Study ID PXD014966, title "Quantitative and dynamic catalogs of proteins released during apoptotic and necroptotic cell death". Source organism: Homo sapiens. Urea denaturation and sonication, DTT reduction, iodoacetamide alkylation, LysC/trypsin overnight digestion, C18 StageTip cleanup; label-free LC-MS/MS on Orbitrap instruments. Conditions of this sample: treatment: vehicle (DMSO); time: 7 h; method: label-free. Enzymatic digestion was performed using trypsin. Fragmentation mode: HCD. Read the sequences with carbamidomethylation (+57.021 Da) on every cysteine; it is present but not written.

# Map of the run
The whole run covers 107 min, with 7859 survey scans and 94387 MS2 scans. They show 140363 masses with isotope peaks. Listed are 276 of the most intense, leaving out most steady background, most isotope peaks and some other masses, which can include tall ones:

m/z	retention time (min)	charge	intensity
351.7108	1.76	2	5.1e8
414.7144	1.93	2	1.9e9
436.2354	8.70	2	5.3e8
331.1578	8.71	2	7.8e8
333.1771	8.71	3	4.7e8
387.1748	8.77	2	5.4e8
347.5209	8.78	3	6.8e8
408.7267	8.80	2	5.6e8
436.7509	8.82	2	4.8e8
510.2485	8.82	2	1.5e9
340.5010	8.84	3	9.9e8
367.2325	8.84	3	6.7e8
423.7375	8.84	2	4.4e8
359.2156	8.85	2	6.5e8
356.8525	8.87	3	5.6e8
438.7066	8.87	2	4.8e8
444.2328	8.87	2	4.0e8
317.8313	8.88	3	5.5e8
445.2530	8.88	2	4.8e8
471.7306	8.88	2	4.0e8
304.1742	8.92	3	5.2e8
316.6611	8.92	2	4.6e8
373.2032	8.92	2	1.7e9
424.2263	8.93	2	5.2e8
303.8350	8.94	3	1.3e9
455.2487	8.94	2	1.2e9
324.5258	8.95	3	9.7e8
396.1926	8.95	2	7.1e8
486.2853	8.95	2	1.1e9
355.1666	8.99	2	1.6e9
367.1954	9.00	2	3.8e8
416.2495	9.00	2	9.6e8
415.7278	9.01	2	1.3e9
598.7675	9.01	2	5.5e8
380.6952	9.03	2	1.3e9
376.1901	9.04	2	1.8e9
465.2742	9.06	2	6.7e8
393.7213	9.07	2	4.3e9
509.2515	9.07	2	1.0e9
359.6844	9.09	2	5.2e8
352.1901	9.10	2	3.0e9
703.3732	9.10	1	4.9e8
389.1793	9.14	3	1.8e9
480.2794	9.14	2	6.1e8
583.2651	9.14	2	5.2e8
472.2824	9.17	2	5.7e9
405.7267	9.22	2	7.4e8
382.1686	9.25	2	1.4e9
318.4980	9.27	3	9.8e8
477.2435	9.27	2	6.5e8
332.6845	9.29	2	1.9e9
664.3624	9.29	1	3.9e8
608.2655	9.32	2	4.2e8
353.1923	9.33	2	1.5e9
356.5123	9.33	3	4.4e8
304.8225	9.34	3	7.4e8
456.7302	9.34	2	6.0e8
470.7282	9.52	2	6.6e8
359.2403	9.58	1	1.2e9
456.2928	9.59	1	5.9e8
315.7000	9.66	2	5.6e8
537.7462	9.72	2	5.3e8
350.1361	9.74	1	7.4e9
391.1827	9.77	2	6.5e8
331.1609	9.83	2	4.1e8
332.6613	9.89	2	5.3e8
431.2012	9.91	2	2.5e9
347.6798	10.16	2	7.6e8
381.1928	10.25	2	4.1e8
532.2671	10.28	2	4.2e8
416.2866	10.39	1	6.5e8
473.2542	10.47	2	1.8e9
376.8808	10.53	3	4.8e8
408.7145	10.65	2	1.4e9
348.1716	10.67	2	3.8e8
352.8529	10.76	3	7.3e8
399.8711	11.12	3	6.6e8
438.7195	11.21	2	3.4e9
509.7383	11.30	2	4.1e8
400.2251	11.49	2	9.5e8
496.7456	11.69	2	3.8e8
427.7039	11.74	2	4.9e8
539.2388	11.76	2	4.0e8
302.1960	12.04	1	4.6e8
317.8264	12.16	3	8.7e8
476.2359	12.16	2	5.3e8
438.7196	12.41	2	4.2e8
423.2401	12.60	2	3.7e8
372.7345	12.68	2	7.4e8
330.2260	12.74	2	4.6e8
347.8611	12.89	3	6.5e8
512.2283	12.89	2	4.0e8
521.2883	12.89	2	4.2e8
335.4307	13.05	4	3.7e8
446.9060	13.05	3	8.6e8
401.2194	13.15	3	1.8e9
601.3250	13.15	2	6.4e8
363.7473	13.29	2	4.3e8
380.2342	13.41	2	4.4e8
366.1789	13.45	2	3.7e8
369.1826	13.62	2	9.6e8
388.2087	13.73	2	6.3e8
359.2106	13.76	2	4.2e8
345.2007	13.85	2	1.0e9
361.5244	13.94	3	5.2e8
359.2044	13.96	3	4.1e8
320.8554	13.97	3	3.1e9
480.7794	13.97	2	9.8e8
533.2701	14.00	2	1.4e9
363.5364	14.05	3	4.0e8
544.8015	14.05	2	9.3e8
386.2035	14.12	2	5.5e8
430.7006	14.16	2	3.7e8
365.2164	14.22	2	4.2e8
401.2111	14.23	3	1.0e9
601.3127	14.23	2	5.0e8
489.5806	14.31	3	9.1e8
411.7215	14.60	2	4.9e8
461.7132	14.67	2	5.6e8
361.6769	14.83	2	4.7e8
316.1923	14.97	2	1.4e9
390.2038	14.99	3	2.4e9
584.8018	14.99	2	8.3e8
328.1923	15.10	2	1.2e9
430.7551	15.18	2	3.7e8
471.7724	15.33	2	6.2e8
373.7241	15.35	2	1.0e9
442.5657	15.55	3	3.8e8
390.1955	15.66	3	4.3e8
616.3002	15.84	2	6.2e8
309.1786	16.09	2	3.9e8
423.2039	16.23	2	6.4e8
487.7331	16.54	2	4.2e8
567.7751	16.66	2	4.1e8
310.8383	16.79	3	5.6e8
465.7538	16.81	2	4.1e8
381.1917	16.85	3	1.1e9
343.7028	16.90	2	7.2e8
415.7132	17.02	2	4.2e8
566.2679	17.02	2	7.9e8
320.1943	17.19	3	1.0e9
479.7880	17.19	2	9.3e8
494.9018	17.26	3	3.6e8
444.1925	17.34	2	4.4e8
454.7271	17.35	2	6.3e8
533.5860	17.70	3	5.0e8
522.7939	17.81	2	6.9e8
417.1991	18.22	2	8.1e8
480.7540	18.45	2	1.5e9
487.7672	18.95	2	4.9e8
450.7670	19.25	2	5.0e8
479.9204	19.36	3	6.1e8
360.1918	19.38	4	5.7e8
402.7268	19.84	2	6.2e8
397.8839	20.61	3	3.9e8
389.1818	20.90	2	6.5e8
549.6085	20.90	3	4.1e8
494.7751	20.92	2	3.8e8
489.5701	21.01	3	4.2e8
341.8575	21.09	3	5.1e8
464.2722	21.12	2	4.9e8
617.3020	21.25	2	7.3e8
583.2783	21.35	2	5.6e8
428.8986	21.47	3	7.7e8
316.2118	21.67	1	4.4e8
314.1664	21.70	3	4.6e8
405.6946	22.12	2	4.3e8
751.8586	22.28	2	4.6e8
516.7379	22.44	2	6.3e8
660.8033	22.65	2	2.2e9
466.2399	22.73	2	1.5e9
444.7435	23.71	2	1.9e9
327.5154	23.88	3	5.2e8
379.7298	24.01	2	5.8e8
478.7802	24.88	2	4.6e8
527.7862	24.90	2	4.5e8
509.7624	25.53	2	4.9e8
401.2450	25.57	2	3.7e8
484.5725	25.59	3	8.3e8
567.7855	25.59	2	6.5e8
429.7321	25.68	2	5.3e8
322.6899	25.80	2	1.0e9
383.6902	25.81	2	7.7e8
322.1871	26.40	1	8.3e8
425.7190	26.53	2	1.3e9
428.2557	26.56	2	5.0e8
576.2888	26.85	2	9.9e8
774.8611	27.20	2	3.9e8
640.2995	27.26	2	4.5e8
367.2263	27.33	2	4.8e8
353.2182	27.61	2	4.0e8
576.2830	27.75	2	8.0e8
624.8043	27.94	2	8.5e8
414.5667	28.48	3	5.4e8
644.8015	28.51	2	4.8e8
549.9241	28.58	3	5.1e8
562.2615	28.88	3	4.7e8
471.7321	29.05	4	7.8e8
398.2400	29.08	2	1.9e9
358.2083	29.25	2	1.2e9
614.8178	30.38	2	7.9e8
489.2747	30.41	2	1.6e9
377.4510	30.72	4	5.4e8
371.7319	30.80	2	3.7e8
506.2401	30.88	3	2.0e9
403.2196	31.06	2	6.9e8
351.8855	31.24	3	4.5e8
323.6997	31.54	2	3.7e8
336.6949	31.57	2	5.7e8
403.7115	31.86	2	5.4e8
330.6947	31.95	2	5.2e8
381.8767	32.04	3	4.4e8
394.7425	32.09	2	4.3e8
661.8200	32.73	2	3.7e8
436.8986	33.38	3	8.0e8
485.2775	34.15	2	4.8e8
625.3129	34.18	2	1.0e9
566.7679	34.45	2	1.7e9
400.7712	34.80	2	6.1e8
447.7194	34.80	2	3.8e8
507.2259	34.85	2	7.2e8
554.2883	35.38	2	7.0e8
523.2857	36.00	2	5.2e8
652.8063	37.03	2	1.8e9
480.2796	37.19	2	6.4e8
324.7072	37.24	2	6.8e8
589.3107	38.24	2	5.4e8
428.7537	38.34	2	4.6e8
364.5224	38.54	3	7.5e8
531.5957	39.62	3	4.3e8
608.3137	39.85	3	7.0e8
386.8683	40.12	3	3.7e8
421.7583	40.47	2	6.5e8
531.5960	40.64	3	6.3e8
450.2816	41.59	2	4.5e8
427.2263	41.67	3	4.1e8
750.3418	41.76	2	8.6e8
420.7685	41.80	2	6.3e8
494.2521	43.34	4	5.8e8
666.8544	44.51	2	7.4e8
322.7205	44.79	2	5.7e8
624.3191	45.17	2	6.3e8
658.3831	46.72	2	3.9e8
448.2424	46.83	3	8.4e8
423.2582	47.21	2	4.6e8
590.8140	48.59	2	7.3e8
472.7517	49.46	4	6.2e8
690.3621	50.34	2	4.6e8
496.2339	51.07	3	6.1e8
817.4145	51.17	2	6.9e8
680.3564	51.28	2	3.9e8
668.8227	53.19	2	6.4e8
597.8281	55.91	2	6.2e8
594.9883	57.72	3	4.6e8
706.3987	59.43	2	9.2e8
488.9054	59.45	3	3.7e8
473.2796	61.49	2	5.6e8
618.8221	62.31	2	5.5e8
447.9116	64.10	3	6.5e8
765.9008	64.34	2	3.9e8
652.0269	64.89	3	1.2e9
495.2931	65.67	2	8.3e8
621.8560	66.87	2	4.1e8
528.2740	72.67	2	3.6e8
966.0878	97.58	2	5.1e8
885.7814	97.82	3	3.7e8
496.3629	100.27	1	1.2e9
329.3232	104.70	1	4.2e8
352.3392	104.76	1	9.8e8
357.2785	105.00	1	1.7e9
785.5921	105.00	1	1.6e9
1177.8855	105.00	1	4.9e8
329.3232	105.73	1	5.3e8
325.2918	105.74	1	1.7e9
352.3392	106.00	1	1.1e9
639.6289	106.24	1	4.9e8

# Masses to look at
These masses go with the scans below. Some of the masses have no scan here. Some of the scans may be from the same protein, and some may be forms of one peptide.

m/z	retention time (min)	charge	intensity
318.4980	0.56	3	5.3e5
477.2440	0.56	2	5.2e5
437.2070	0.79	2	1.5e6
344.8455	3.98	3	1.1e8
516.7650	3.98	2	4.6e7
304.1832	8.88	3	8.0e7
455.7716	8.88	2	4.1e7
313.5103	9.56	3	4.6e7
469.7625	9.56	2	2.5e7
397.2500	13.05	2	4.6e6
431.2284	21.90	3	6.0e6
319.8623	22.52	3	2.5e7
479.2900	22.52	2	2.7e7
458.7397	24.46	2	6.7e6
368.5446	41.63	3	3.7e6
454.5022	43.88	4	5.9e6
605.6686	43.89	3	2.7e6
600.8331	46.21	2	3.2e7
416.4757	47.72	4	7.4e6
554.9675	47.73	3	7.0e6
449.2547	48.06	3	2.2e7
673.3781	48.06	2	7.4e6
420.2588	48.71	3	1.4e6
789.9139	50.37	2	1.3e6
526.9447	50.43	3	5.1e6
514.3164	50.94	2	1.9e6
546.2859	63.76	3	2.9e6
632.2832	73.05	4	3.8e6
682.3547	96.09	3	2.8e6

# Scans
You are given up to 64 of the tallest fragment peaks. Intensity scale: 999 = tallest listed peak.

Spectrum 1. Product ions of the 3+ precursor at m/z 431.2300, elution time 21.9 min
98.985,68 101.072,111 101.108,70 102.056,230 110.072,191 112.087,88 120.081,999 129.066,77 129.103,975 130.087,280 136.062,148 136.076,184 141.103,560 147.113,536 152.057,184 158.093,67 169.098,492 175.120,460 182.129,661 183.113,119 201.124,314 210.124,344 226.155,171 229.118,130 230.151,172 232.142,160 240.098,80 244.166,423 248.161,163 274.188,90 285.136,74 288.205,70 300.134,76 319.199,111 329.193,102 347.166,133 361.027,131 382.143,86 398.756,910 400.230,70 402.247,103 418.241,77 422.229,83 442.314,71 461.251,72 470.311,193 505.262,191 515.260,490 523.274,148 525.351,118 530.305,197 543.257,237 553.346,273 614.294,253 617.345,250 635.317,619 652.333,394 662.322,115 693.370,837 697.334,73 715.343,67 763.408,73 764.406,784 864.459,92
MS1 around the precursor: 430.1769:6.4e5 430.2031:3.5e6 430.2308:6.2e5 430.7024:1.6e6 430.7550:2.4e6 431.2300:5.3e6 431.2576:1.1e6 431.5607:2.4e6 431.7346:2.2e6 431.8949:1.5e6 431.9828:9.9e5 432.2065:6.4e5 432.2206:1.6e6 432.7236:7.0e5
Ions assigned:
m/z 120.081: imm F
m/z 635.317: y5
m/z 175.120: y1
m/z 201.124: a2
m/z 102.056: imm E
m/z 523.274: y9-H2O++
m/z 229.118: b2
m/z 101.072: imm Q
m/z 864.459: y7
m/z 112.087: imm R-NH3
m/z 763.408: y6
m/z 101.108: imm K
m/z 158.093: y1-NH3
Candidate peptides:
1) VEQATKPSFER (confidence 90%)
From: RNA binding motif protein, X-linked-like-1 (RBMXL1, Q96E39)

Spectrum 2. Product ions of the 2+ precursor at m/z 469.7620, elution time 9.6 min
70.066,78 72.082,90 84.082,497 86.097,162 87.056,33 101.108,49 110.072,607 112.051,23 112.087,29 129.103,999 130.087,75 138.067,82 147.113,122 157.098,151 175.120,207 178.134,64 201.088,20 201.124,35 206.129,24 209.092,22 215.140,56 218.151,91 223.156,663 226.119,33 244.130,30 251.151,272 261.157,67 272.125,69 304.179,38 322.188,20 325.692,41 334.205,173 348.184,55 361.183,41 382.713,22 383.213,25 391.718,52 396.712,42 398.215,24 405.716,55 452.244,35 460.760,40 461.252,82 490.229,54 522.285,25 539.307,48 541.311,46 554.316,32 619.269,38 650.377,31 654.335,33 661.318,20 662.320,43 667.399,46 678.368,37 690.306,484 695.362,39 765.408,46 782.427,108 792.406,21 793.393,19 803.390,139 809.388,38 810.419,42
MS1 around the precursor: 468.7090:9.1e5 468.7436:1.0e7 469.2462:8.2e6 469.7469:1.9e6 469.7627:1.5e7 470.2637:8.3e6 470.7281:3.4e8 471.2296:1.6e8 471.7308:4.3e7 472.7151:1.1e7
Ions assigned:
m/z 129.103: a2
m/z 110.072: imm H
m/z 84.082: imm K-NH3
m/z 334.205: y5++
m/z 86.097: imm L/I
m/z 157.098: b2
m/z 147.113: y1
m/z 782.427: y6
m/z 72.082: imm V
m/z 461.252: precursor-NH3++
m/z 130.087: y1-NH3
m/z 272.125: b3
m/z 261.157: y2
m/z 391.718: y6++
m/z 101.108: imm K
m/z 667.399: y5
m/z 541.311: b5
m/z 765.408: y6-NH3
m/z 396.712: b7++
m/z 325.692: y5-NH3++
m/z 460.760: precursor-H2O++
m/z 678.368: b6
m/z 87.056: imm N
m/z 554.316: y4
m/z 650.377: y5-NH3
m/z 244.130: a3
m/z 112.087: imm R-NH3
m/z 398.215: y3
m/z 382.713: y6-H2O++
m/z 792.406: b7
Candidate peptides:
1) GVDIRHNK (confidence 99%)
From: Large ribosomal subunit protein eL18 (RPL18, Q07020)

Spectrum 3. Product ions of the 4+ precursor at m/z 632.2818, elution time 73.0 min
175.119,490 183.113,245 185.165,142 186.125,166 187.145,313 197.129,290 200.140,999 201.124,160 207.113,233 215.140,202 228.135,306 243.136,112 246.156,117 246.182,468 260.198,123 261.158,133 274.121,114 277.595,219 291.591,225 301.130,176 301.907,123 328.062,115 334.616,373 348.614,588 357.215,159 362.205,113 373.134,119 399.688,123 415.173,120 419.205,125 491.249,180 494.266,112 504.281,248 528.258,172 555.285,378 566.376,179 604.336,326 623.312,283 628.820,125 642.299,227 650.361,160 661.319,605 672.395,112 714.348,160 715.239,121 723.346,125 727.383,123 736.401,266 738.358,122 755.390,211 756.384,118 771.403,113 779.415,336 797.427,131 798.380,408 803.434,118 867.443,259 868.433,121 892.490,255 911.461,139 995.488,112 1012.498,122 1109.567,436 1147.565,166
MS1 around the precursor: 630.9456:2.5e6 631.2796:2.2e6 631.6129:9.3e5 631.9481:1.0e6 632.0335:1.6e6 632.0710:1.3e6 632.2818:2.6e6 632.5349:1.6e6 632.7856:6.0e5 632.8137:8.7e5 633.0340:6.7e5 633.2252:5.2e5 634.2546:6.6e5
Ions assigned: -
Candidate peptides: no confident match

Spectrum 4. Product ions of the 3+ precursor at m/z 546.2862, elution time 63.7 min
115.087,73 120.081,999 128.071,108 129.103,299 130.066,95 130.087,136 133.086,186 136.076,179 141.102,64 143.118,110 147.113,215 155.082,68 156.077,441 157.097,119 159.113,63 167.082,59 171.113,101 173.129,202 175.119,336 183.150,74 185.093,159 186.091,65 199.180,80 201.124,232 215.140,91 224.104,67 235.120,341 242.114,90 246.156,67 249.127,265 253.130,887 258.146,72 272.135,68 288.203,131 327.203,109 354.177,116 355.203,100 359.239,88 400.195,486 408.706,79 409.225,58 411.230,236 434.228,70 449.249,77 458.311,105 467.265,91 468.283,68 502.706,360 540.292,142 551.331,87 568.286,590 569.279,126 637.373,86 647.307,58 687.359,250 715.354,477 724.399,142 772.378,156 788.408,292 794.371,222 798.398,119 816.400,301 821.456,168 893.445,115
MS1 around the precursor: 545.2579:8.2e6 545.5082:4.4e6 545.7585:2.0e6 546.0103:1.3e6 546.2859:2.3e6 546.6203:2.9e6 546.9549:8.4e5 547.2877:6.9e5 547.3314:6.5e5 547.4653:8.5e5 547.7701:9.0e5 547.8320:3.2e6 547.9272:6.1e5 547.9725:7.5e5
Ions assigned:
m/z 120.081: imm F
m/z 253.130: y2
m/z 568.286: b5
m/z 400.195: b3
m/z 715.354: b6
m/z 156.077: y1
m/z 235.120: y2-H2O
m/z 816.400: b7
m/z 788.408: a7
m/z 249.127: b4++
m/z 687.359: a6
m/z 411.230: y8++
m/z 821.456: y8
m/z 185.093: PS internal
m/z 724.399: y7
m/z 540.292: precursor-H2O+++
m/z 798.398: b7-H2O
m/z 157.097: PS-CO internal
m/z 354.177: y3
m/z 143.118: GI-CO internal
m/z 171.113: GI internal
m/z 215.140: LT internal
m/z 467.265: y4
m/z 242.114: PSG internal
m/z 637.373: y6
m/z 408.706: b7++
m/z 449.249: y4-H2O
m/z 258.146: SGI internal
m/z 468.283: PSGIL internal
m/z 272.135: b2
m/z 224.104: PSG-H2O internal
m/z 167.082: PS-H2O internal
Candidate peptides:
1) RDQPAFTPSGILTPH (confidence 99%)
From: 5'-3' exoribonuclease 2 (XRN2, Q9H0D6)

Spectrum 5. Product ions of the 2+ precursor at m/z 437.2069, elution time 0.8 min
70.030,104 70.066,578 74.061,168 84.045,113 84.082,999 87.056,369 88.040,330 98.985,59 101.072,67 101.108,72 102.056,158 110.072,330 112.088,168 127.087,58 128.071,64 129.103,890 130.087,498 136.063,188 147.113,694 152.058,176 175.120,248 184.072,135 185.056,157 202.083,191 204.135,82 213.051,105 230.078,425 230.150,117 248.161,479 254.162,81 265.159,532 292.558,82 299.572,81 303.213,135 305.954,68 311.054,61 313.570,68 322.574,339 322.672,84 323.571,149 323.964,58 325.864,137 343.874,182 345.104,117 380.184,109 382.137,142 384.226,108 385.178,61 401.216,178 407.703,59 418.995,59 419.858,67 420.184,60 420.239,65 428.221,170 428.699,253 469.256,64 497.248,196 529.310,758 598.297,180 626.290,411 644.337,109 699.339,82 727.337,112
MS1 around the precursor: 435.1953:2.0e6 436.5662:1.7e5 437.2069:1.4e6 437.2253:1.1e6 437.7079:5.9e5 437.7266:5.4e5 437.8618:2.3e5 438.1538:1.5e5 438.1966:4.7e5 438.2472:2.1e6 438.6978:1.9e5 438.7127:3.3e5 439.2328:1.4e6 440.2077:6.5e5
Ions assigned:
m/z 84.082: imm K-NH3
m/z 129.103: y1-H2O
m/z 529.310: y4
m/z 147.113: y1
m/z 70.066: imm P
m/z 265.159: y4++
m/z 130.087: y1-NH3
m/z 230.078: b2
m/z 87.056: a1
m/z 88.040: imm D
m/z 428.699: precursor-NH3++
m/z 202.083: a2
m/z 112.088: imm R-NH3
m/z 102.056: imm E
m/z 303.213: y2
m/z 345.104: b3
m/z 84.045: imm E-H2O
m/z 380.184: y6++
m/z 644.337: y5
m/z 213.051: b2-NH3
m/z 322.672: y5++
m/z 101.108: imm K
Candidate peptides:
1) NDDPERK (confidence 98%)
From: Ras-related protein Rab-35 (RAB35, Q15286)

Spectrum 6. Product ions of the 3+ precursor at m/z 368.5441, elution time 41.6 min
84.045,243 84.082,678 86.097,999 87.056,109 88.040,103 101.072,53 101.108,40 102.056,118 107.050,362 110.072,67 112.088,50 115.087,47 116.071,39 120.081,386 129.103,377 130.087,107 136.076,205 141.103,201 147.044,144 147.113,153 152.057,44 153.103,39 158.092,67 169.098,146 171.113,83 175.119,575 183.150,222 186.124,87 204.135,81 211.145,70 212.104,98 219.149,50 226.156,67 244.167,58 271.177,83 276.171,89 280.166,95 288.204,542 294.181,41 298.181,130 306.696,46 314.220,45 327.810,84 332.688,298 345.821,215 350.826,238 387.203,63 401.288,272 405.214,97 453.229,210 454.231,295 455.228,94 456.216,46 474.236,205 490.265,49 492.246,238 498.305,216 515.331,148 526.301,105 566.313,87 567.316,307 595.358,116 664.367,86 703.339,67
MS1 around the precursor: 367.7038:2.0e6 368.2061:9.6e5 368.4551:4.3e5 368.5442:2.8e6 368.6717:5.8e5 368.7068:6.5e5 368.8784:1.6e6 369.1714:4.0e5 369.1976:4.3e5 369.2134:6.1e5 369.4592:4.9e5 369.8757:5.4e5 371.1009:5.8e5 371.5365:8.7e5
Ions assigned:
m/z 86.097: imm L/I
m/z 84.082: imm K-NH3
m/z 175.119: y1
m/z 288.204: y2
m/z 120.081: imm F
m/z 401.288: y3
m/z 84.045: imm E-H2O
m/z 492.246: b4
m/z 498.305: y4-NH3
m/z 474.236: b4-H2O
m/z 515.331: y4
m/z 298.181: y5-NH3++
m/z 102.056: imm E
m/z 595.358: y5-NH3
m/z 87.056: imm N
m/z 212.104: PN internal
m/z 405.214: b3
m/z 276.171: b2
m/z 271.177: y2-NH3
m/z 158.092: y1-NH3
m/z 703.339: b6
m/z 387.203: b3-H2O
m/z 112.088: imm R-NH3
m/z 306.696: y5++
m/z 101.108: a1
Candidate peptides:
1) KFESPNILR (confidence 99%)
From: Mixed lineage kinase domain-like protein (MLKL, Q8NB16)

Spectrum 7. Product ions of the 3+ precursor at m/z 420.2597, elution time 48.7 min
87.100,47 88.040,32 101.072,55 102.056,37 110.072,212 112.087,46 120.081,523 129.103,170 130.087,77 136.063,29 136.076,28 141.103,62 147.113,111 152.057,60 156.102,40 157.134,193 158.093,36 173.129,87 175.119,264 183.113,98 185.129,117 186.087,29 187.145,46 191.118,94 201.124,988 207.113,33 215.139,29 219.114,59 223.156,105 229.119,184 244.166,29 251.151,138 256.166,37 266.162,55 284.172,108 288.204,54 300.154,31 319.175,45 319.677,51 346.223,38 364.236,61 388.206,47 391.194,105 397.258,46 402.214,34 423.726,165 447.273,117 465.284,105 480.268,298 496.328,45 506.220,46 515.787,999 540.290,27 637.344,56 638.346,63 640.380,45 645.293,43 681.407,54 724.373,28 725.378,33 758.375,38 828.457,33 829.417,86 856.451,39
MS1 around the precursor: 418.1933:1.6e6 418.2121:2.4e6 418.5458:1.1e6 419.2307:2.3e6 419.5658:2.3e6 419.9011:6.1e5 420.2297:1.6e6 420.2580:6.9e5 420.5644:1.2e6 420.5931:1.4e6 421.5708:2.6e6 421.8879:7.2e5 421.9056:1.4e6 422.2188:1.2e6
Ions assigned:
m/z 110.072: imm H
m/z 129.103: y1-H2O
m/z 251.151: b2
m/z 447.273: b4-H2O
m/z 147.113: y1
m/z 284.172: y2
m/z 223.156: a2
m/z 465.284: b4
m/z 130.087: y1-NH3
m/z 364.236: b3
m/z 101.072: imm Q
m/z 266.162: y2-H2O
m/z 681.407: y6
m/z 397.258: y3
m/z 496.328: y4
m/z 346.223: b3-H2O
Candidate peptides:
1) HIITLGQVIHK (confidence 99%)
From: Mixed lineage kinase domain-like protein (MLKL, Q8NB16)

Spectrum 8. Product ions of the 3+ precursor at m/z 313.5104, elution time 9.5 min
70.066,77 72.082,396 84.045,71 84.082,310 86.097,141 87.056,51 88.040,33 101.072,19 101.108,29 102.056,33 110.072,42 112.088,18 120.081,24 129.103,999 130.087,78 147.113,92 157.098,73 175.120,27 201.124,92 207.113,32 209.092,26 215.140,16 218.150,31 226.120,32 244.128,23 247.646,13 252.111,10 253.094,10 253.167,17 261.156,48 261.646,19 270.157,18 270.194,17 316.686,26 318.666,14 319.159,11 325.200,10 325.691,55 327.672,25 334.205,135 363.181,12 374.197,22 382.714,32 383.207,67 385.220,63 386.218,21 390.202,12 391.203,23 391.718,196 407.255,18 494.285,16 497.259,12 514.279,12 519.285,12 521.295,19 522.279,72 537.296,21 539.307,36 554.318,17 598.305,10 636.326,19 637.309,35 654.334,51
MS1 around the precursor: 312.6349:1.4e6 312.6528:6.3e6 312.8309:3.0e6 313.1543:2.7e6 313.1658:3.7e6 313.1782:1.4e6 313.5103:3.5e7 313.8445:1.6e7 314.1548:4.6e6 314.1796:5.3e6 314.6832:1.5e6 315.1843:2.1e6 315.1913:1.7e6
Same neutral mass as scan 2, at another charge and at about the same time. The peaks in common include scan 2's b2, y1, y2, y4, y5++ and y6++.
Ions assigned:
m/z 129.103: a2
m/z 72.082: imm V
m/z 84.082: imm K-NH3
m/z 391.718: y6++
m/z 86.097: imm L/I
m/z 334.205: y5++
m/z 147.113: y1
m/z 130.087: y1-NH3
m/z 157.098: b2
m/z 522.279: DIRH internal
m/z 383.207: y6-NH3++
m/z 385.220: DIR internal
m/z 325.691: y5-NH3++
m/z 87.056: imm N
m/z 261.156: y2
m/z 110.072: imm H
m/z 88.040: imm D
m/z 382.714: y6-H2O++
m/z 101.108: imm K
m/z 244.128: a3
m/z 537.296: y4-NH3
m/z 521.295: IRHN internal
m/z 112.088: imm R-NH3
m/z 407.255: IRH internal
m/z 554.318: y4
m/z 270.194: IR internal
m/z 252.111: HN internal
Candidate peptides:
1) GVDIRHNK (confidence 99%)
From: Large ribosomal subunit protein eL18 (RPL18, Q07020)

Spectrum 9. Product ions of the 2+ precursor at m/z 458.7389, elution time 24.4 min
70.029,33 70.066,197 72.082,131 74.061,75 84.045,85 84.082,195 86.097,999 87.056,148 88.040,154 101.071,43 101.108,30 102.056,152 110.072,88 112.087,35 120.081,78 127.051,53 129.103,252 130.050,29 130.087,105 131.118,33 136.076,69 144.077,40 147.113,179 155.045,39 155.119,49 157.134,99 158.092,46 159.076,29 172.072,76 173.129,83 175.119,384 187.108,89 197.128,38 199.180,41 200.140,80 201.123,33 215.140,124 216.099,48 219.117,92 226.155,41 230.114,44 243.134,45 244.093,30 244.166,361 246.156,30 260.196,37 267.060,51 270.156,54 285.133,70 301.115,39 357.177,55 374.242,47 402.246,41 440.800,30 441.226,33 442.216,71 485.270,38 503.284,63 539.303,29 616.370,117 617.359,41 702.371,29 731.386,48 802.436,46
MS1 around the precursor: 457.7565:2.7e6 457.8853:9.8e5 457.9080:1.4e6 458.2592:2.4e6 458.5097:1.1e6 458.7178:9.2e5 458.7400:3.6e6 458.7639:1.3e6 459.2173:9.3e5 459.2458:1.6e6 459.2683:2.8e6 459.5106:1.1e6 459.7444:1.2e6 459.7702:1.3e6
Ions assigned:
m/z 86.097: imm L/I
m/z 129.103: y1-H2O
m/z 84.082: imm K-NH3
m/z 147.113: y1
m/z 102.056: imm E
m/z 87.056: a1
m/z 616.370: y5
m/z 130.087: y1-NH3
m/z 84.045: imm E-H2O
m/z 172.072: b2
m/z 503.284: y4
m/z 357.177: LEN internal
m/z 374.242: y3
m/z 802.436: y7
m/z 144.077: a2
m/z 155.045: b2-NH3
m/z 301.115: b3
m/z 485.270: y4-H2O
m/z 260.196: y2
m/z 101.108: imm K
Candidate peptides:
1) NGELENIK (confidence 99%)
From: Platelet-activating factor acetylhydrolase IB subunit alpha2 (PAFAH1B2, P68402)

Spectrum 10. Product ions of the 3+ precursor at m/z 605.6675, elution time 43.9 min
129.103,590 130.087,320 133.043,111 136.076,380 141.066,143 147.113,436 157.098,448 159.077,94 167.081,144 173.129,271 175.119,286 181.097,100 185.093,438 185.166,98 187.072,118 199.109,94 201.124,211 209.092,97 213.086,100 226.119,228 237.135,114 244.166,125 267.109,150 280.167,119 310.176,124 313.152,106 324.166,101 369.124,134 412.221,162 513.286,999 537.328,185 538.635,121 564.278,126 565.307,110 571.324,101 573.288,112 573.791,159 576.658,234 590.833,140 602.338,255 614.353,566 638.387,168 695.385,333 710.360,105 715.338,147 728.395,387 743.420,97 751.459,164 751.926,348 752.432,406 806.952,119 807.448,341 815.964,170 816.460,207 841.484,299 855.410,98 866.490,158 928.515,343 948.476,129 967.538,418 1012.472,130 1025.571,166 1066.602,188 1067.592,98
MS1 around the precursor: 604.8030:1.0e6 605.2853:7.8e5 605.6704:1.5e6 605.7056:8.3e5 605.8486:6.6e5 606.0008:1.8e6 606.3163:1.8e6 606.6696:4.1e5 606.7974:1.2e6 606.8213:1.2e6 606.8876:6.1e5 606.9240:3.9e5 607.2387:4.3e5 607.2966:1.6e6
Ions assigned:
m/z 129.103: y1-H2O
m/z 157.098: a2
m/z 185.093: b2
m/z 147.113: y1
m/z 967.538: y8
m/z 752.432: y13++ isotope
m/z 751.926: y13++
m/z 807.448: y14-NH3++
m/z 695.385: y12++
m/z 130.087: y1-NH3
m/z 602.338: y10++
m/z 576.658: y15+++
m/z 816.460: y14++ isotope
m/z 1066.602: y9
m/z 537.328: y4
m/z 815.964: y14++
m/z 751.459: y6
m/z 866.490: y7
m/z 167.081: b2-H2O
m/z 244.166: y2
m/z 806.952: y14-H2O++
m/z 313.152: b3
m/z 324.166: SVH internal
m/z 743.420: y13-NH3++
Candidate peptides:
1) SPQLSVHVTDLTHRPK (confidence 99%)
From: Myeloid cell surface antigen CD33 (CD33, P20138)
Looks chimeric with: ADPSLNPEQLK, charge 2, m/z 606.32; its peaks: b2 187.072, y5 614.353, y6 728.395, y7 841.484, y8 928.515, y9 1025.571

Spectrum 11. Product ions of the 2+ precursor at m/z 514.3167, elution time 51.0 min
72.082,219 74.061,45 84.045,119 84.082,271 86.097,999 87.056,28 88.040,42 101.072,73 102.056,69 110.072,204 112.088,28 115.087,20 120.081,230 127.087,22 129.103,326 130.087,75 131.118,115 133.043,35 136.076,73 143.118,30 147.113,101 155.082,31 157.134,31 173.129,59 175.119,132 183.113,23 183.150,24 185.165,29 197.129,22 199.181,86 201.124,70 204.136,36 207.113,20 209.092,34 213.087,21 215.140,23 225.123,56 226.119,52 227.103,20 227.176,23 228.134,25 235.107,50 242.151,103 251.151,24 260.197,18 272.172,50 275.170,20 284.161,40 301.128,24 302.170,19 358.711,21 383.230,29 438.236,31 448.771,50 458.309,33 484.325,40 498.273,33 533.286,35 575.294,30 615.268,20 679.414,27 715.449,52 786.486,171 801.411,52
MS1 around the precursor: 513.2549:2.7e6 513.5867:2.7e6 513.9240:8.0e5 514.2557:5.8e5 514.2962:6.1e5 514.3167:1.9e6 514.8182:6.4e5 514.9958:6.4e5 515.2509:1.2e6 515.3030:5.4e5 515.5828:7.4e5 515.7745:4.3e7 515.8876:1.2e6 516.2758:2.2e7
Ions assigned:
m/z 86.097: imm L/I
m/z 72.082: imm V
m/z 786.486: y8
m/z 175.119: y1
m/z 84.045: imm Q-NH3
m/z 242.151: b2
m/z 101.072: imm Q
m/z 225.123: b2-NH3
m/z 715.449: y7
m/z 448.771: y9-H2O++
m/z 458.309: y4
m/z 112.088: imm R-NH3
Candidate peptides:
1) LQAGSIAIVR (confidence 90%)
From: Mixed lineage kinase domain-like protein (MLKL, Q8NB16)

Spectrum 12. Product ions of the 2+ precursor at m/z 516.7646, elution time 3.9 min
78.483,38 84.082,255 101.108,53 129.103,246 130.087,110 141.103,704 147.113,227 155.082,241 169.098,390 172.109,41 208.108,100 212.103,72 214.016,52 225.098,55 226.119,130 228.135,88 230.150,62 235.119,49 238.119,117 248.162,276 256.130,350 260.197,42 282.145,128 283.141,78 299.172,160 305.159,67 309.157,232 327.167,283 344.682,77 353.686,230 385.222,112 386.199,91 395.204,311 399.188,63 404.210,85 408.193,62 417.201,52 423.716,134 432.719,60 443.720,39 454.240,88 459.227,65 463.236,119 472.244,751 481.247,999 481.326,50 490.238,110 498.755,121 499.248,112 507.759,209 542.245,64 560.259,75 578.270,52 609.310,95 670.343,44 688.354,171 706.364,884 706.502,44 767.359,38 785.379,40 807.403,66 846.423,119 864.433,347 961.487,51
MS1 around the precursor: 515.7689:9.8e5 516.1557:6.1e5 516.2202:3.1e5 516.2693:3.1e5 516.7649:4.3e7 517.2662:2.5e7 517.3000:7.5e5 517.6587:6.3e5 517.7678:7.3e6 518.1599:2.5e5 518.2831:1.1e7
Ions assigned:
m/z 481.247: y9++
m/z 706.364: y6
m/z 141.103: a2
m/z 169.098: b2
m/z 256.130: PGT internal
m/z 864.433: y8
m/z 395.204: y7-H2O++
m/z 327.167: b4
m/z 248.162: y2
m/z 84.082: imm K-NH3
m/z 129.103: y1-H2O
m/z 155.082: PG internal
m/z 309.157: b4-H2O
m/z 353.686: y6++
m/z 147.113: y1
m/z 507.759: precursor-H2O++
m/z 688.354: y6-H2O
m/z 299.172: a4
m/z 423.716: y8-H2O++
m/z 226.119: b3
m/z 846.423: y8-H2O
m/z 238.119: PGT-H2O internal
m/z 385.222: y3
m/z 490.238: PGTPH internal
m/z 130.087: y1-NH3
m/z 208.108: b3-H2O
m/z 609.310: y5
m/z 454.240: y4-H2O
m/z 404.210: y7++
m/z 344.682: y6-H2O++
m/z 560.259: PHSHT internal
m/z 305.159: y5++
m/z 230.150: y2-H2O
m/z 432.719: y8++
m/z 225.098: HS internal
m/z 101.108: imm K
m/z 961.487: y9
m/z 235.119: PH internal
m/z 767.359: b8-H2O
Candidate peptides:
1) APGTPHSHTK (confidence 99%)
From: Large ribosomal subunit protein eL18 (RPL18, Q07020)

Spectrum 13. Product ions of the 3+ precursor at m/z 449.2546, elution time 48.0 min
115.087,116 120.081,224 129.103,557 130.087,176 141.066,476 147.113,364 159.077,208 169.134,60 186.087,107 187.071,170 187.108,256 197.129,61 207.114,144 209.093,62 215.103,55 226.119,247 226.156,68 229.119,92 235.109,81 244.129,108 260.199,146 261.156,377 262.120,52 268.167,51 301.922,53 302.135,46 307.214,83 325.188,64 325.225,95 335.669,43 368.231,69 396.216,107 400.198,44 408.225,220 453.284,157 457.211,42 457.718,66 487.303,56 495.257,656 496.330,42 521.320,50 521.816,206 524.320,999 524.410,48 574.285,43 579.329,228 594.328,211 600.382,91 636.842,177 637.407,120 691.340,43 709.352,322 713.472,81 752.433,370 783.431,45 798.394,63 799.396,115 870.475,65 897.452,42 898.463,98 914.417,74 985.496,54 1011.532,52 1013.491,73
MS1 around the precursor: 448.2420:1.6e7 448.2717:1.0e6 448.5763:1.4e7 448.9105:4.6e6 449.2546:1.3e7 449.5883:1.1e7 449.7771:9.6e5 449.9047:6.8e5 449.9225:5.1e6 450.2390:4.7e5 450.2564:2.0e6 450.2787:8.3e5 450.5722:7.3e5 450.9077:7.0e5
Ions assigned:
m/z 524.320: b6
m/z 495.257: y4
m/z 129.103: y1-H2O
m/z 261.156: y2
m/z 752.433: b8
m/z 147.113: y1
m/z 709.352: y6
m/z 187.108: VS internal
m/z 120.081: imm F
m/z 408.225: y3
m/z 594.328: y5
m/z 130.087: y1-NH3
m/z 453.284: b5
m/z 207.114: SF-CO internal
m/z 637.407: b7
m/z 244.129: y2-NH3
m/z 325.225: b3
m/z 229.119: LD internal
m/z 307.214: b3-H2O
m/z 235.109: SF internal
m/z 226.156: b2
m/z 325.188: PVAG internal
m/z 197.129: PV internal
m/z 169.134: PV-CO internal
m/z 215.103: DV internal
m/z 262.120: FN internal
m/z 268.167: PVA internal
m/z 302.135: DVS internal
m/z 691.340: y6-H2O
Candidate peptides:
1) KPVAGALDVSFNK (confidence 99%)
From: COP9 signalosome complex subunit 8 (COPS8, Q99627)

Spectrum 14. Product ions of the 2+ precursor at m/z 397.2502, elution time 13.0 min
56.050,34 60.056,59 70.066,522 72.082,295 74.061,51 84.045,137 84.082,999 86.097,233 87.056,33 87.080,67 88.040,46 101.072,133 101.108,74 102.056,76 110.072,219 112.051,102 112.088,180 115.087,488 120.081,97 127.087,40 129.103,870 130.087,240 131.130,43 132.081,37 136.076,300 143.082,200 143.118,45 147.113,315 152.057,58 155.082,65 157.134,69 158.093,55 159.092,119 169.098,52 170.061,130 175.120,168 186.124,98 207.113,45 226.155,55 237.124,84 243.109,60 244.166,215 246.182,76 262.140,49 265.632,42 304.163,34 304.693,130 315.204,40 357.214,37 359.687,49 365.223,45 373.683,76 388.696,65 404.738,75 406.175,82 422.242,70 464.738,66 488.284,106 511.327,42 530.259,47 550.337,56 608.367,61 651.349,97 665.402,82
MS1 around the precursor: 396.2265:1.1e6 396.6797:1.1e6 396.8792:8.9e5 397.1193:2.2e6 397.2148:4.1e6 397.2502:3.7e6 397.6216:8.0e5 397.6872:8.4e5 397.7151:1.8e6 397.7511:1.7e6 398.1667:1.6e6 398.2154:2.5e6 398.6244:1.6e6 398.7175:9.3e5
Ions assigned:
m/z 84.082: imm K-NH3
m/z 129.103: y1-H2O
m/z 70.066: imm P
m/z 147.113: y1
m/z 72.082: imm V
m/z 130.087: y1-NH3
m/z 244.166: y2
m/z 304.693: y6++
m/z 186.124: b2
m/z 665.402: y7
m/z 101.108: a1
m/z 550.337: b6
m/z 226.155: y2-H2O
m/z 169.098: b2-NH3
m/z 365.223: PPVA internal
m/z 511.327: y5
m/z 315.204: y3
Candidate peptides:
1) KGPPVAPK (confidence 99%)
From: Pro-interleukin-16 (IL16, Q14005)

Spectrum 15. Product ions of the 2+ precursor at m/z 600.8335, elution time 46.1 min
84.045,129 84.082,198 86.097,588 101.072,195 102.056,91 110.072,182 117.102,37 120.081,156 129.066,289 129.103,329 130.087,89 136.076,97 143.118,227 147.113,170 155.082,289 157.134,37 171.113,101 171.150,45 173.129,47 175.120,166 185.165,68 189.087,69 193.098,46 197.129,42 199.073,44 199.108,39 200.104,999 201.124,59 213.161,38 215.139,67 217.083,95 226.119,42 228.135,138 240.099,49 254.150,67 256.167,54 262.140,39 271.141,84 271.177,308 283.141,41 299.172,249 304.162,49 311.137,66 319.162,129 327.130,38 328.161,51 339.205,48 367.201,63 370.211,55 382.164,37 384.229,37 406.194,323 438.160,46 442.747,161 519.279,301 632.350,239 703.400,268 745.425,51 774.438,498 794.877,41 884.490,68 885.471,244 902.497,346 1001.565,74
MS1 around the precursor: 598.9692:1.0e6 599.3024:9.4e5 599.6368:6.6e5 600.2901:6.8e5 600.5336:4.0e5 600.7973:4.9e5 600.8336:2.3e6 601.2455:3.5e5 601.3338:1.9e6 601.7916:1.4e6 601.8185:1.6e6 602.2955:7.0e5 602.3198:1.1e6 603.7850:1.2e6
Ions assigned: -
Candidate peptides: no reliable match

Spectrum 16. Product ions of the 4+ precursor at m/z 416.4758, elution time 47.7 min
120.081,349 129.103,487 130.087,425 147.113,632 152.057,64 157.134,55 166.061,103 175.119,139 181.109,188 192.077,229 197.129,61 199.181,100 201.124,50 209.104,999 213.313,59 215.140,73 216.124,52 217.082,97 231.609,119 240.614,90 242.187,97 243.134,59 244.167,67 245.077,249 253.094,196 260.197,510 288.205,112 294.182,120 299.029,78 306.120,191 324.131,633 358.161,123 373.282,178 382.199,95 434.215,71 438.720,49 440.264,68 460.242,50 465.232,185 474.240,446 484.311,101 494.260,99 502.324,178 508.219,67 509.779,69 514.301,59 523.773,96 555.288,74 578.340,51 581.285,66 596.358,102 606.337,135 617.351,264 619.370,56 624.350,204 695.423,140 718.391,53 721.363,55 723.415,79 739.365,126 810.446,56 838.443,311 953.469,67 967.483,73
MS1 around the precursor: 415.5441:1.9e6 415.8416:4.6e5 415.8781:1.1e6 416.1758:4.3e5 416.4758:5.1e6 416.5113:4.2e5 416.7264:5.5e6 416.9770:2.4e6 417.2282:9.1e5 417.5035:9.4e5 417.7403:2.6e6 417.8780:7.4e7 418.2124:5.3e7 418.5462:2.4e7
Ions assigned:
m/z 209.104: b2
m/z 324.131: b3
m/z 147.113: y1
m/z 260.197: y2
m/z 129.103: y1-H2O
m/z 474.240: b9++
m/z 130.087: y1-NH3
m/z 617.351: y5
m/z 245.077: DE internal
m/z 624.350: PSVRPS internal
m/z 253.094: HD internal
m/z 306.120: b3-H2O
m/z 181.109: a2
m/z 465.232: b9-H2O++
m/z 373.282: y3
m/z 502.324: y4
m/z 358.161: DEI internal
m/z 484.311: y4-H2O
m/z 217.082: DE-CO internal
m/z 242.187: y2-H2O
m/z 523.773: b10++
m/z 382.199: b7++
m/z 215.140: EI-CO internal
m/z 440.264: PSVR internal
m/z 508.219: b5
m/z 581.285: b11++
m/z 243.134: EI internal
m/z 578.340: y10++
Candidate peptides:
1) AHDPSVRPSVDEILK (confidence 99%)
From: Mixed lineage kinase domain-like protein (MLKL, Q8NB16)

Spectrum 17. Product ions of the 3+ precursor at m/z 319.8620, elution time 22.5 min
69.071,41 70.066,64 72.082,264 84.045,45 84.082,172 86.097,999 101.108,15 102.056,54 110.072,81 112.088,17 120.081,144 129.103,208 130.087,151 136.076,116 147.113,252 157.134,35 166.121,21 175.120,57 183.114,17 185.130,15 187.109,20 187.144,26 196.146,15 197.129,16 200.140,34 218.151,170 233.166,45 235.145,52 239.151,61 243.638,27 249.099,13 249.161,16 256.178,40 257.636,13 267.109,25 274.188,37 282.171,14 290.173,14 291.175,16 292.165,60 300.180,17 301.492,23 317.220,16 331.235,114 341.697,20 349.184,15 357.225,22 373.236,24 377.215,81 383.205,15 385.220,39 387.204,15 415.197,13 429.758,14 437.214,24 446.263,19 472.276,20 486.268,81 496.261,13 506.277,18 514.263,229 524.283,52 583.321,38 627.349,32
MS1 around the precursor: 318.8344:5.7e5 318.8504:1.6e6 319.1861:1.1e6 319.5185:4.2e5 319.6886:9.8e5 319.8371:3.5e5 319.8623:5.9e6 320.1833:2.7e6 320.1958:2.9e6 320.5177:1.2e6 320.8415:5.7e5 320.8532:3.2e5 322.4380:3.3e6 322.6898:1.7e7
Ions assigned:
m/z 86.097: imm L/I
m/z 72.082: imm V
m/z 147.113: y1
m/z 514.263: b4
m/z 129.103: y1-H2O
m/z 84.082: imm K-NH3
m/z 218.151: y2
m/z 130.087: y1-NH3
m/z 331.235: y3
m/z 486.268: a4
m/z 239.151: b2-NH3
m/z 102.056: imm E
m/z 84.045: imm E-H2O
m/z 256.178: b2
m/z 385.220: b3
m/z 157.134: LA-CO internal
m/z 200.140: y2-H2O
m/z 627.349: b5
m/z 357.225: a3
m/z 166.121: y3++
m/z 112.088: imm R-NH3
m/z 101.108: imm K
m/z 185.130: LA internal
m/z 429.758: y7++
m/z 257.636: b4++
m/z 415.197: REE internal
Candidate peptides:
1) VREEILAK (confidence 99%)
From: 5'-3' exoribonuclease 2 (XRN2, Q9H0D6)

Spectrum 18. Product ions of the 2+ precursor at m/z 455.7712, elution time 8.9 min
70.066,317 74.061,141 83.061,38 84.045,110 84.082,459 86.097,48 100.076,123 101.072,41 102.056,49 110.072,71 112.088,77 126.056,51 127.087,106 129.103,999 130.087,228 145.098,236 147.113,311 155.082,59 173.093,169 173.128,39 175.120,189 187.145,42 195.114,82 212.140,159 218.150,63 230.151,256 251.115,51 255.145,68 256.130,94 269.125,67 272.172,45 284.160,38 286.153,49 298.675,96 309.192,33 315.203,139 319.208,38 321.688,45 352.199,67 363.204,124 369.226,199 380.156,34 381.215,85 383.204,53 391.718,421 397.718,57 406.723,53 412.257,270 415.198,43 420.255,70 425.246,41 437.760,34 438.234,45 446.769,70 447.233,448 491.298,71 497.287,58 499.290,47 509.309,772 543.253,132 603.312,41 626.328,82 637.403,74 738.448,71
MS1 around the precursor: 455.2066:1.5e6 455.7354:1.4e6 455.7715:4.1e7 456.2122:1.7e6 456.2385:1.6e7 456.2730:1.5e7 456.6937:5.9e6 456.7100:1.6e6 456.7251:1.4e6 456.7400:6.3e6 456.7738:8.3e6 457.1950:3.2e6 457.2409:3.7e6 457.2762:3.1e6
Ions assigned:
m/z 129.103: y1-H2O
m/z 509.309: y5
m/z 84.082: imm K-NH3
m/z 70.066: imm P
m/z 147.113: y1
m/z 412.257: y4
m/z 145.098: a2
m/z 130.087: y1-NH3
m/z 173.093: b2
m/z 74.061: imm T
m/z 315.203: y3
m/z 363.204: PPPA internal
m/z 298.675: b6++
m/z 256.130: b3-H2O
m/z 637.403: y6
m/z 738.448: y7
m/z 420.255: y8++
m/z 446.769: precursor-H2O++
m/z 218.150: y2
m/z 155.082: b2-H2O
m/z 499.290: b5
m/z 319.208: y6++
Candidate peptides:
1) ATTKPPPAK (confidence 99%)
From: Nucleolar and coiled-body phosphoprotein 1 (NOLC1, Q14978)
Looks chimeric with: EREQPPR, charge 2, m/z 456.24; its peaks: y1 175.120, y2 272.172, b2 286.153, y3 369.226, b3 415.198, y4 497.287, b4 543.253, y5 626.328

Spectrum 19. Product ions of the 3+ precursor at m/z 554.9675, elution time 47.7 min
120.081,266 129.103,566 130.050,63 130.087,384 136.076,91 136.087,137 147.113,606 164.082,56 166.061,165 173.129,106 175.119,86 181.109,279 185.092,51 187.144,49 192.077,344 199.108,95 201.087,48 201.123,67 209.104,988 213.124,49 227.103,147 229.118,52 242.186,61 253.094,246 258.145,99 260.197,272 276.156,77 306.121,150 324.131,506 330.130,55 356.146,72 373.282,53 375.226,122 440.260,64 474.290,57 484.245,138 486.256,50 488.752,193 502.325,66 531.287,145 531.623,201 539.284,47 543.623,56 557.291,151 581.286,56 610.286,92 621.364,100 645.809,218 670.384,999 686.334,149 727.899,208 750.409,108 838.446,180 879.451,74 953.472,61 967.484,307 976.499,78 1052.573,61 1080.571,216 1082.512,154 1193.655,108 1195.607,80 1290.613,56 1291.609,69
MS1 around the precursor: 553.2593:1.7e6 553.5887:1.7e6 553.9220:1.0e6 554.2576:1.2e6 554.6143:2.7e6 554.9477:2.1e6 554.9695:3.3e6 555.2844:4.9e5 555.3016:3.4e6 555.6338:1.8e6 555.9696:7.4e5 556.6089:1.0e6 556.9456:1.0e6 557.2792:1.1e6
The same neutral mass as scan 16, at another charge and at about the same time. Shared peaks include that scan's b2, b3, b11++, y1, y2, y3 and y4.
Ions assigned:
m/z 670.384: y12++
m/z 209.104: b2
m/z 147.113: y1
m/z 129.103: y1-H2O
m/z 324.131: b3
m/z 130.087: y1-NH3
m/z 181.109: a2
m/z 260.197: y2
m/z 253.094: HD internal
m/z 645.809: b12++
m/z 727.899: y13++
m/z 531.623: y14+++ isotope
m/z 306.121: b3-H2O
m/z 531.287: y14+++
m/z 1291.609: b12 isotope
m/z 502.325: y4
m/z 440.260: PSVR internal
m/z 242.186: y2-H2O
m/z 1290.613: b12
m/z 581.286: b11++
m/z 373.282: y3
m/z 185.092: PS internal
m/z 187.144: y3++
Candidate peptides:
1) AHDPSVRPSVDEILK (confidence 90%)
From: Mixed lineage kinase domain-like protein (MLKL, Q8NB16)
Looks chimeric with: KVEEAEPEEFVVEK, charge 3, m/z 554.61; its peaks: y2 276.156, y3 375.226, y4 474.290, b4 486.256, b5 557.291, y5 621.364, b6 686.334, y6 750.409, y7 879.451, y8 976.499

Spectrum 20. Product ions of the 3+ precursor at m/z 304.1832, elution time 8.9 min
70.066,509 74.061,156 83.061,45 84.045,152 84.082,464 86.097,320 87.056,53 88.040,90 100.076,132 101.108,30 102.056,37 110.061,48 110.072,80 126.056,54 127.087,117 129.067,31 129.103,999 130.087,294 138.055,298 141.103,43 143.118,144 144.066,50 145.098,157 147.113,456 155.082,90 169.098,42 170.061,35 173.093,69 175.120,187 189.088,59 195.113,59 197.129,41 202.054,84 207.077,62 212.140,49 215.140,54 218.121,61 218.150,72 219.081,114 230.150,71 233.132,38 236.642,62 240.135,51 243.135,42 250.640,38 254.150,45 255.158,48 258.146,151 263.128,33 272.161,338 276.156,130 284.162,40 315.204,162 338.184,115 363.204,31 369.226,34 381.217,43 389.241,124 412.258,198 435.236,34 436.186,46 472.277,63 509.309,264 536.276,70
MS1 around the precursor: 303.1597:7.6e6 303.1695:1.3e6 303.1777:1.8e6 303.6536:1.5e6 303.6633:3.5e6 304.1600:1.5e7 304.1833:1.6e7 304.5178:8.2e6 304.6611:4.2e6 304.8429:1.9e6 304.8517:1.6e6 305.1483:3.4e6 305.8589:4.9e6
The same neutral mass as scan 18, in a different charge state and at about the same time. Recurring here: that scan's b2, y1, y2, y3, y4 and y5.
Ions assigned:
m/z 129.103: y1-H2O
m/z 70.066: imm P
m/z 84.082: imm K-NH3
m/z 147.113: y1
m/z 130.087: y1-NH3
m/z 509.309: y5
m/z 412.258: y4
m/z 315.204: y3
m/z 145.098: a2
m/z 74.061: y1++
m/z 155.082: b2-H2O
m/z 218.150: y2
m/z 173.093: b2
m/z 255.158: y5++
m/z 363.204: PPPA internal
m/z 101.108: imm K
Candidate peptides:
1) ATTKPPPAK (confidence 99%)
From: Nucleolar and coiled-body phosphoprotein 1 (NOLC1, Q14978)

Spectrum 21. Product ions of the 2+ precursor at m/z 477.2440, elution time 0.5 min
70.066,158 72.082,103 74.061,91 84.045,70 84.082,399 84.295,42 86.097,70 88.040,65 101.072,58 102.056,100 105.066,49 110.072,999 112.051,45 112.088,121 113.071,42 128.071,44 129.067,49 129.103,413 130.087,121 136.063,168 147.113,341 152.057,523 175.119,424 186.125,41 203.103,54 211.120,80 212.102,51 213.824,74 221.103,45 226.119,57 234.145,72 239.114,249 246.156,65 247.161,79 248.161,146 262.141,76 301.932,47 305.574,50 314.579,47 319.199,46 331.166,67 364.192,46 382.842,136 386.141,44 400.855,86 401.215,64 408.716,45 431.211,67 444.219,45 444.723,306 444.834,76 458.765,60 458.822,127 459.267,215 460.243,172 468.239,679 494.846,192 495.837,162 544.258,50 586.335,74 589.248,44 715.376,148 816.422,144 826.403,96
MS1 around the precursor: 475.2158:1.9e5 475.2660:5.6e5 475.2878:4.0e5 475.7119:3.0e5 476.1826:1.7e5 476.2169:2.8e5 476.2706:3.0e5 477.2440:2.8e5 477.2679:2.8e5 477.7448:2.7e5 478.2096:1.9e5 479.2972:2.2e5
Ions assigned:
m/z 110.072: imm H
m/z 468.239: precursor-H2O++
m/z 175.119: y1
m/z 84.082: imm K-NH3
m/z 239.114: b2
m/z 70.066: imm P
m/z 715.376: y6
m/z 816.422: y7
m/z 112.088: imm R-NH3
m/z 102.056: imm E
m/z 74.061: imm T
m/z 211.120: a2
m/z 586.335: y5
m/z 84.045: imm E-H2O
m/z 401.215: y3
m/z 408.716: y7++
m/z 221.103: b2-H2O
Candidate peptides:
1) HTEGKPER (confidence 95%)
From: PIN2/TERF1-interacting telomerase inhibitor 1 (PINX1, Q96BK5)

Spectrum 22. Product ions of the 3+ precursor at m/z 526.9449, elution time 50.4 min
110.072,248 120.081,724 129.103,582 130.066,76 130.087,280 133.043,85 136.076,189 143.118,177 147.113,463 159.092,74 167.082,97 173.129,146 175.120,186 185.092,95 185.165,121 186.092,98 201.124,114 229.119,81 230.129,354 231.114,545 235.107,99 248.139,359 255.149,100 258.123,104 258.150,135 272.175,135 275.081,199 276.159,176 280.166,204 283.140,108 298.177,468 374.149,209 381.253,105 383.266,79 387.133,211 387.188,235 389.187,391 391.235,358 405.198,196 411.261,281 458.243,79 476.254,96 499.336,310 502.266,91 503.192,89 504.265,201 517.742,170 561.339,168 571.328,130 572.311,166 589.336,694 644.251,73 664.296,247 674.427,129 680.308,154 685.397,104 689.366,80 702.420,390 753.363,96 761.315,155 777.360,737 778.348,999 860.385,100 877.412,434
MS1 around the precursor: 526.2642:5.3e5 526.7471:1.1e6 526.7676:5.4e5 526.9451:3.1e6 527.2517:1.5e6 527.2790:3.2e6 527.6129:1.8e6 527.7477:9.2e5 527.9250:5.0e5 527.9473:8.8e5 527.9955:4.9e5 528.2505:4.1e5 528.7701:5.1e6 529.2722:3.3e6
Ions assigned:
m/z 778.348: y6
m/z 589.336: b5
m/z 129.103: y1-H2O
m/z 298.177: PSI internal
m/z 147.113: y1
m/z 877.412: y7
m/z 702.420: b6
m/z 411.261: PSII internal
m/z 130.087: y1-NH3
m/z 664.296: y5
m/z 387.188: y3-H2O
m/z 374.149: VNC internal
m/z 280.166: PSI-H2O internal
m/z 504.265: y4
m/z 405.198: y3
m/z 136.076: imm Y
m/z 276.159: y2
m/z 561.339: a5
m/z 572.311: b5-NH3
m/z 761.315: y6-NH3
m/z 258.150: y2-H2O
m/z 571.328: b5-H2O
m/z 674.427: a6
m/z 685.397: b6-NH3
m/z 860.385: y7-NH3
m/z 476.254: b4
m/z 503.192: NCVE internal
m/z 133.043: imm C(cam)
m/z 458.243: b4-H2O
m/z 130.066: y2-NH3++
Candidate peptides:
1) KYPSIIVNCVEEK (confidence 99%)
From: 5'-3' exoribonuclease 2 (XRN2, Q9H0D6)

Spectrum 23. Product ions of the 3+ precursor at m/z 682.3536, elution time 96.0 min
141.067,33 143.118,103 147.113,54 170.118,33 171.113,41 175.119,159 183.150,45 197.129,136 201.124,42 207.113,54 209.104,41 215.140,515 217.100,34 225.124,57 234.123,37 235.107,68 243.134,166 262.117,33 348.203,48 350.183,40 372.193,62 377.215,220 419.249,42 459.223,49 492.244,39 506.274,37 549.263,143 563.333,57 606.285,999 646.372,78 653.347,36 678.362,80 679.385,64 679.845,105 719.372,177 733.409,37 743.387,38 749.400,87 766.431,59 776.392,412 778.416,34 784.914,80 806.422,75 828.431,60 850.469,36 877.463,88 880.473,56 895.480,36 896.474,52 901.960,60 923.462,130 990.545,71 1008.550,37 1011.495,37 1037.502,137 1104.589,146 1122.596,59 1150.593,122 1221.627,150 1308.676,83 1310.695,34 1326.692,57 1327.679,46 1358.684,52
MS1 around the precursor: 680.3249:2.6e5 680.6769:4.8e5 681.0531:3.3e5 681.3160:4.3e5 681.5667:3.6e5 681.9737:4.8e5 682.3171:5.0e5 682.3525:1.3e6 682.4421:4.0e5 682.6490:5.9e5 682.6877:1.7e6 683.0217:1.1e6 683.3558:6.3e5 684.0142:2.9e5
Ions assigned:
m/z 606.285: y6
m/z 215.140: a2
m/z 776.392: y8
m/z 377.215: y3
m/z 719.372: y7
m/z 243.134: b2
m/z 175.119: y1
m/z 1221.627: y12
m/z 1104.589: b10-H2O
m/z 549.263: y5
m/z 1037.502: y10
m/z 923.462: y9
m/z 1150.593: y11
m/z 679.845: y13++
m/z 143.118: GI-CO internal
m/z 877.463: b8-H2O
m/z 1308.676: b12-H2O
m/z 784.914: y15++
m/z 646.372: PLHALN internal
m/z 806.422: b7-H2O
m/z 990.545: b9-H2O
m/z 235.107: FS internal
m/z 372.193: b3-H2O
m/z 901.960: y17++
m/z 828.431: y16++
m/z 1122.596: b10
m/z 1326.692: b12
m/z 225.124: b2-H2O
m/z 207.113: FS-CO internal
m/z 1358.684: y13
m/z 459.223: b4-H2O
m/z 348.203: PLH internal
m/z 209.104: HA internal
m/z 171.113: GI internal
m/z 492.244: y4
m/z 234.123: NF-CO internal
m/z 1008.550: b9
m/z 262.117: NF internal
Candidate peptides:
1) ELFSPLHALNFGIGGDTTR (confidence 99%)
From: Platelet-activating factor acetylhydrolase IB subunit alpha2 (PAFAH1B2, P68402)

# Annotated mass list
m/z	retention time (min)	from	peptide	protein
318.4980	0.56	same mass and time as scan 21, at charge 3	HTEGKPER	PINX1
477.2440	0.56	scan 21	HTEGKPER	PINX1
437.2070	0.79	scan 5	NDDPERK	RAB35
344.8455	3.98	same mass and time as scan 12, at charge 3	APGTPHSHTK	RPL18
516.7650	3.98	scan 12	APGTPHSHTK	RPL18
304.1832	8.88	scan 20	ATTKPPPAK	NOLC1
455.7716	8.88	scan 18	ATTKPPPAK	NOLC1
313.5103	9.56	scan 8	GVDIRHNK	RPL18
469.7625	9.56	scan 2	GVDIRHNK	RPL18
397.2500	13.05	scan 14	KGPPVAPK	IL16
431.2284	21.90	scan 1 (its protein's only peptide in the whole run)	VEQATKPSFER	RBMXL1 (rests on one peptide)
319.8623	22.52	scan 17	VREEILAK	XRN2
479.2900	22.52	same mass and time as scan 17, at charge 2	VREEILAK	XRN2
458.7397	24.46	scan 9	NGELENIK	PAFAH1B2
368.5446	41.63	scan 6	KFESPNILR	MLKL
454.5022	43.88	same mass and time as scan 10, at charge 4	SPQLSVHVTDLTHRPK	CD33
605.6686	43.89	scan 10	SPQLSVHVTDLTHRPK	CD33
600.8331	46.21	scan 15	unknown	-
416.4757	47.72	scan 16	AHDPSVRPSVDEILK	MLKL
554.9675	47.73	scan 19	AHDPSVRPSVDEILK	MLKL
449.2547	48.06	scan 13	KPVAGALDVSFNK	COPS8
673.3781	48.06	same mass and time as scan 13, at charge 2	KPVAGALDVSFNK	COPS8
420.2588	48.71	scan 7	HIITLGQVIHK	MLKL
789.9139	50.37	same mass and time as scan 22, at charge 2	KYPSIIVNCVEEK	XRN2
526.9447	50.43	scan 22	KYPSIIVNCVEEK	XRN2
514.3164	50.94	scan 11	LQAGSIAIVR	MLKL
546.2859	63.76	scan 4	RDQPAFTPSGILTPH	XRN2
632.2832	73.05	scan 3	unknown	-
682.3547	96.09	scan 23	ELFSPLHALNFGIGGDTTR	PAFAH1B2

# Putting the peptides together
- Scans 2, 8 and 12: 2 peptides of Large ribosomal subunit protein eL18 (RPL18, Q07020). These scans cover residues 2-9 and 155-164 of its 188 residues.
- Scans 4, 17 and 22: 3 peptides of 5'-3' exoribonuclease 2 (XRN2, Q9H0D6). These scans cover residues 13-25, 135-142 and 427-441 of its 950 residues.
- Scans 6, 7, 11, 16 and 19: 4 peptides of Mixed lineage kinase domain-like protein (MLKL, Q8NB16). These scans cover residues 6-16, 235-244, 256-264 and 450-464 of its 471 residues.
- Scans 9 and 23: 2 peptides of Platelet-activating factor acetylhydrolase IB subunit alpha2 (PAFAH1B2, P68402). These scans cover residues 61-79 and 87-94 of its 229 residues.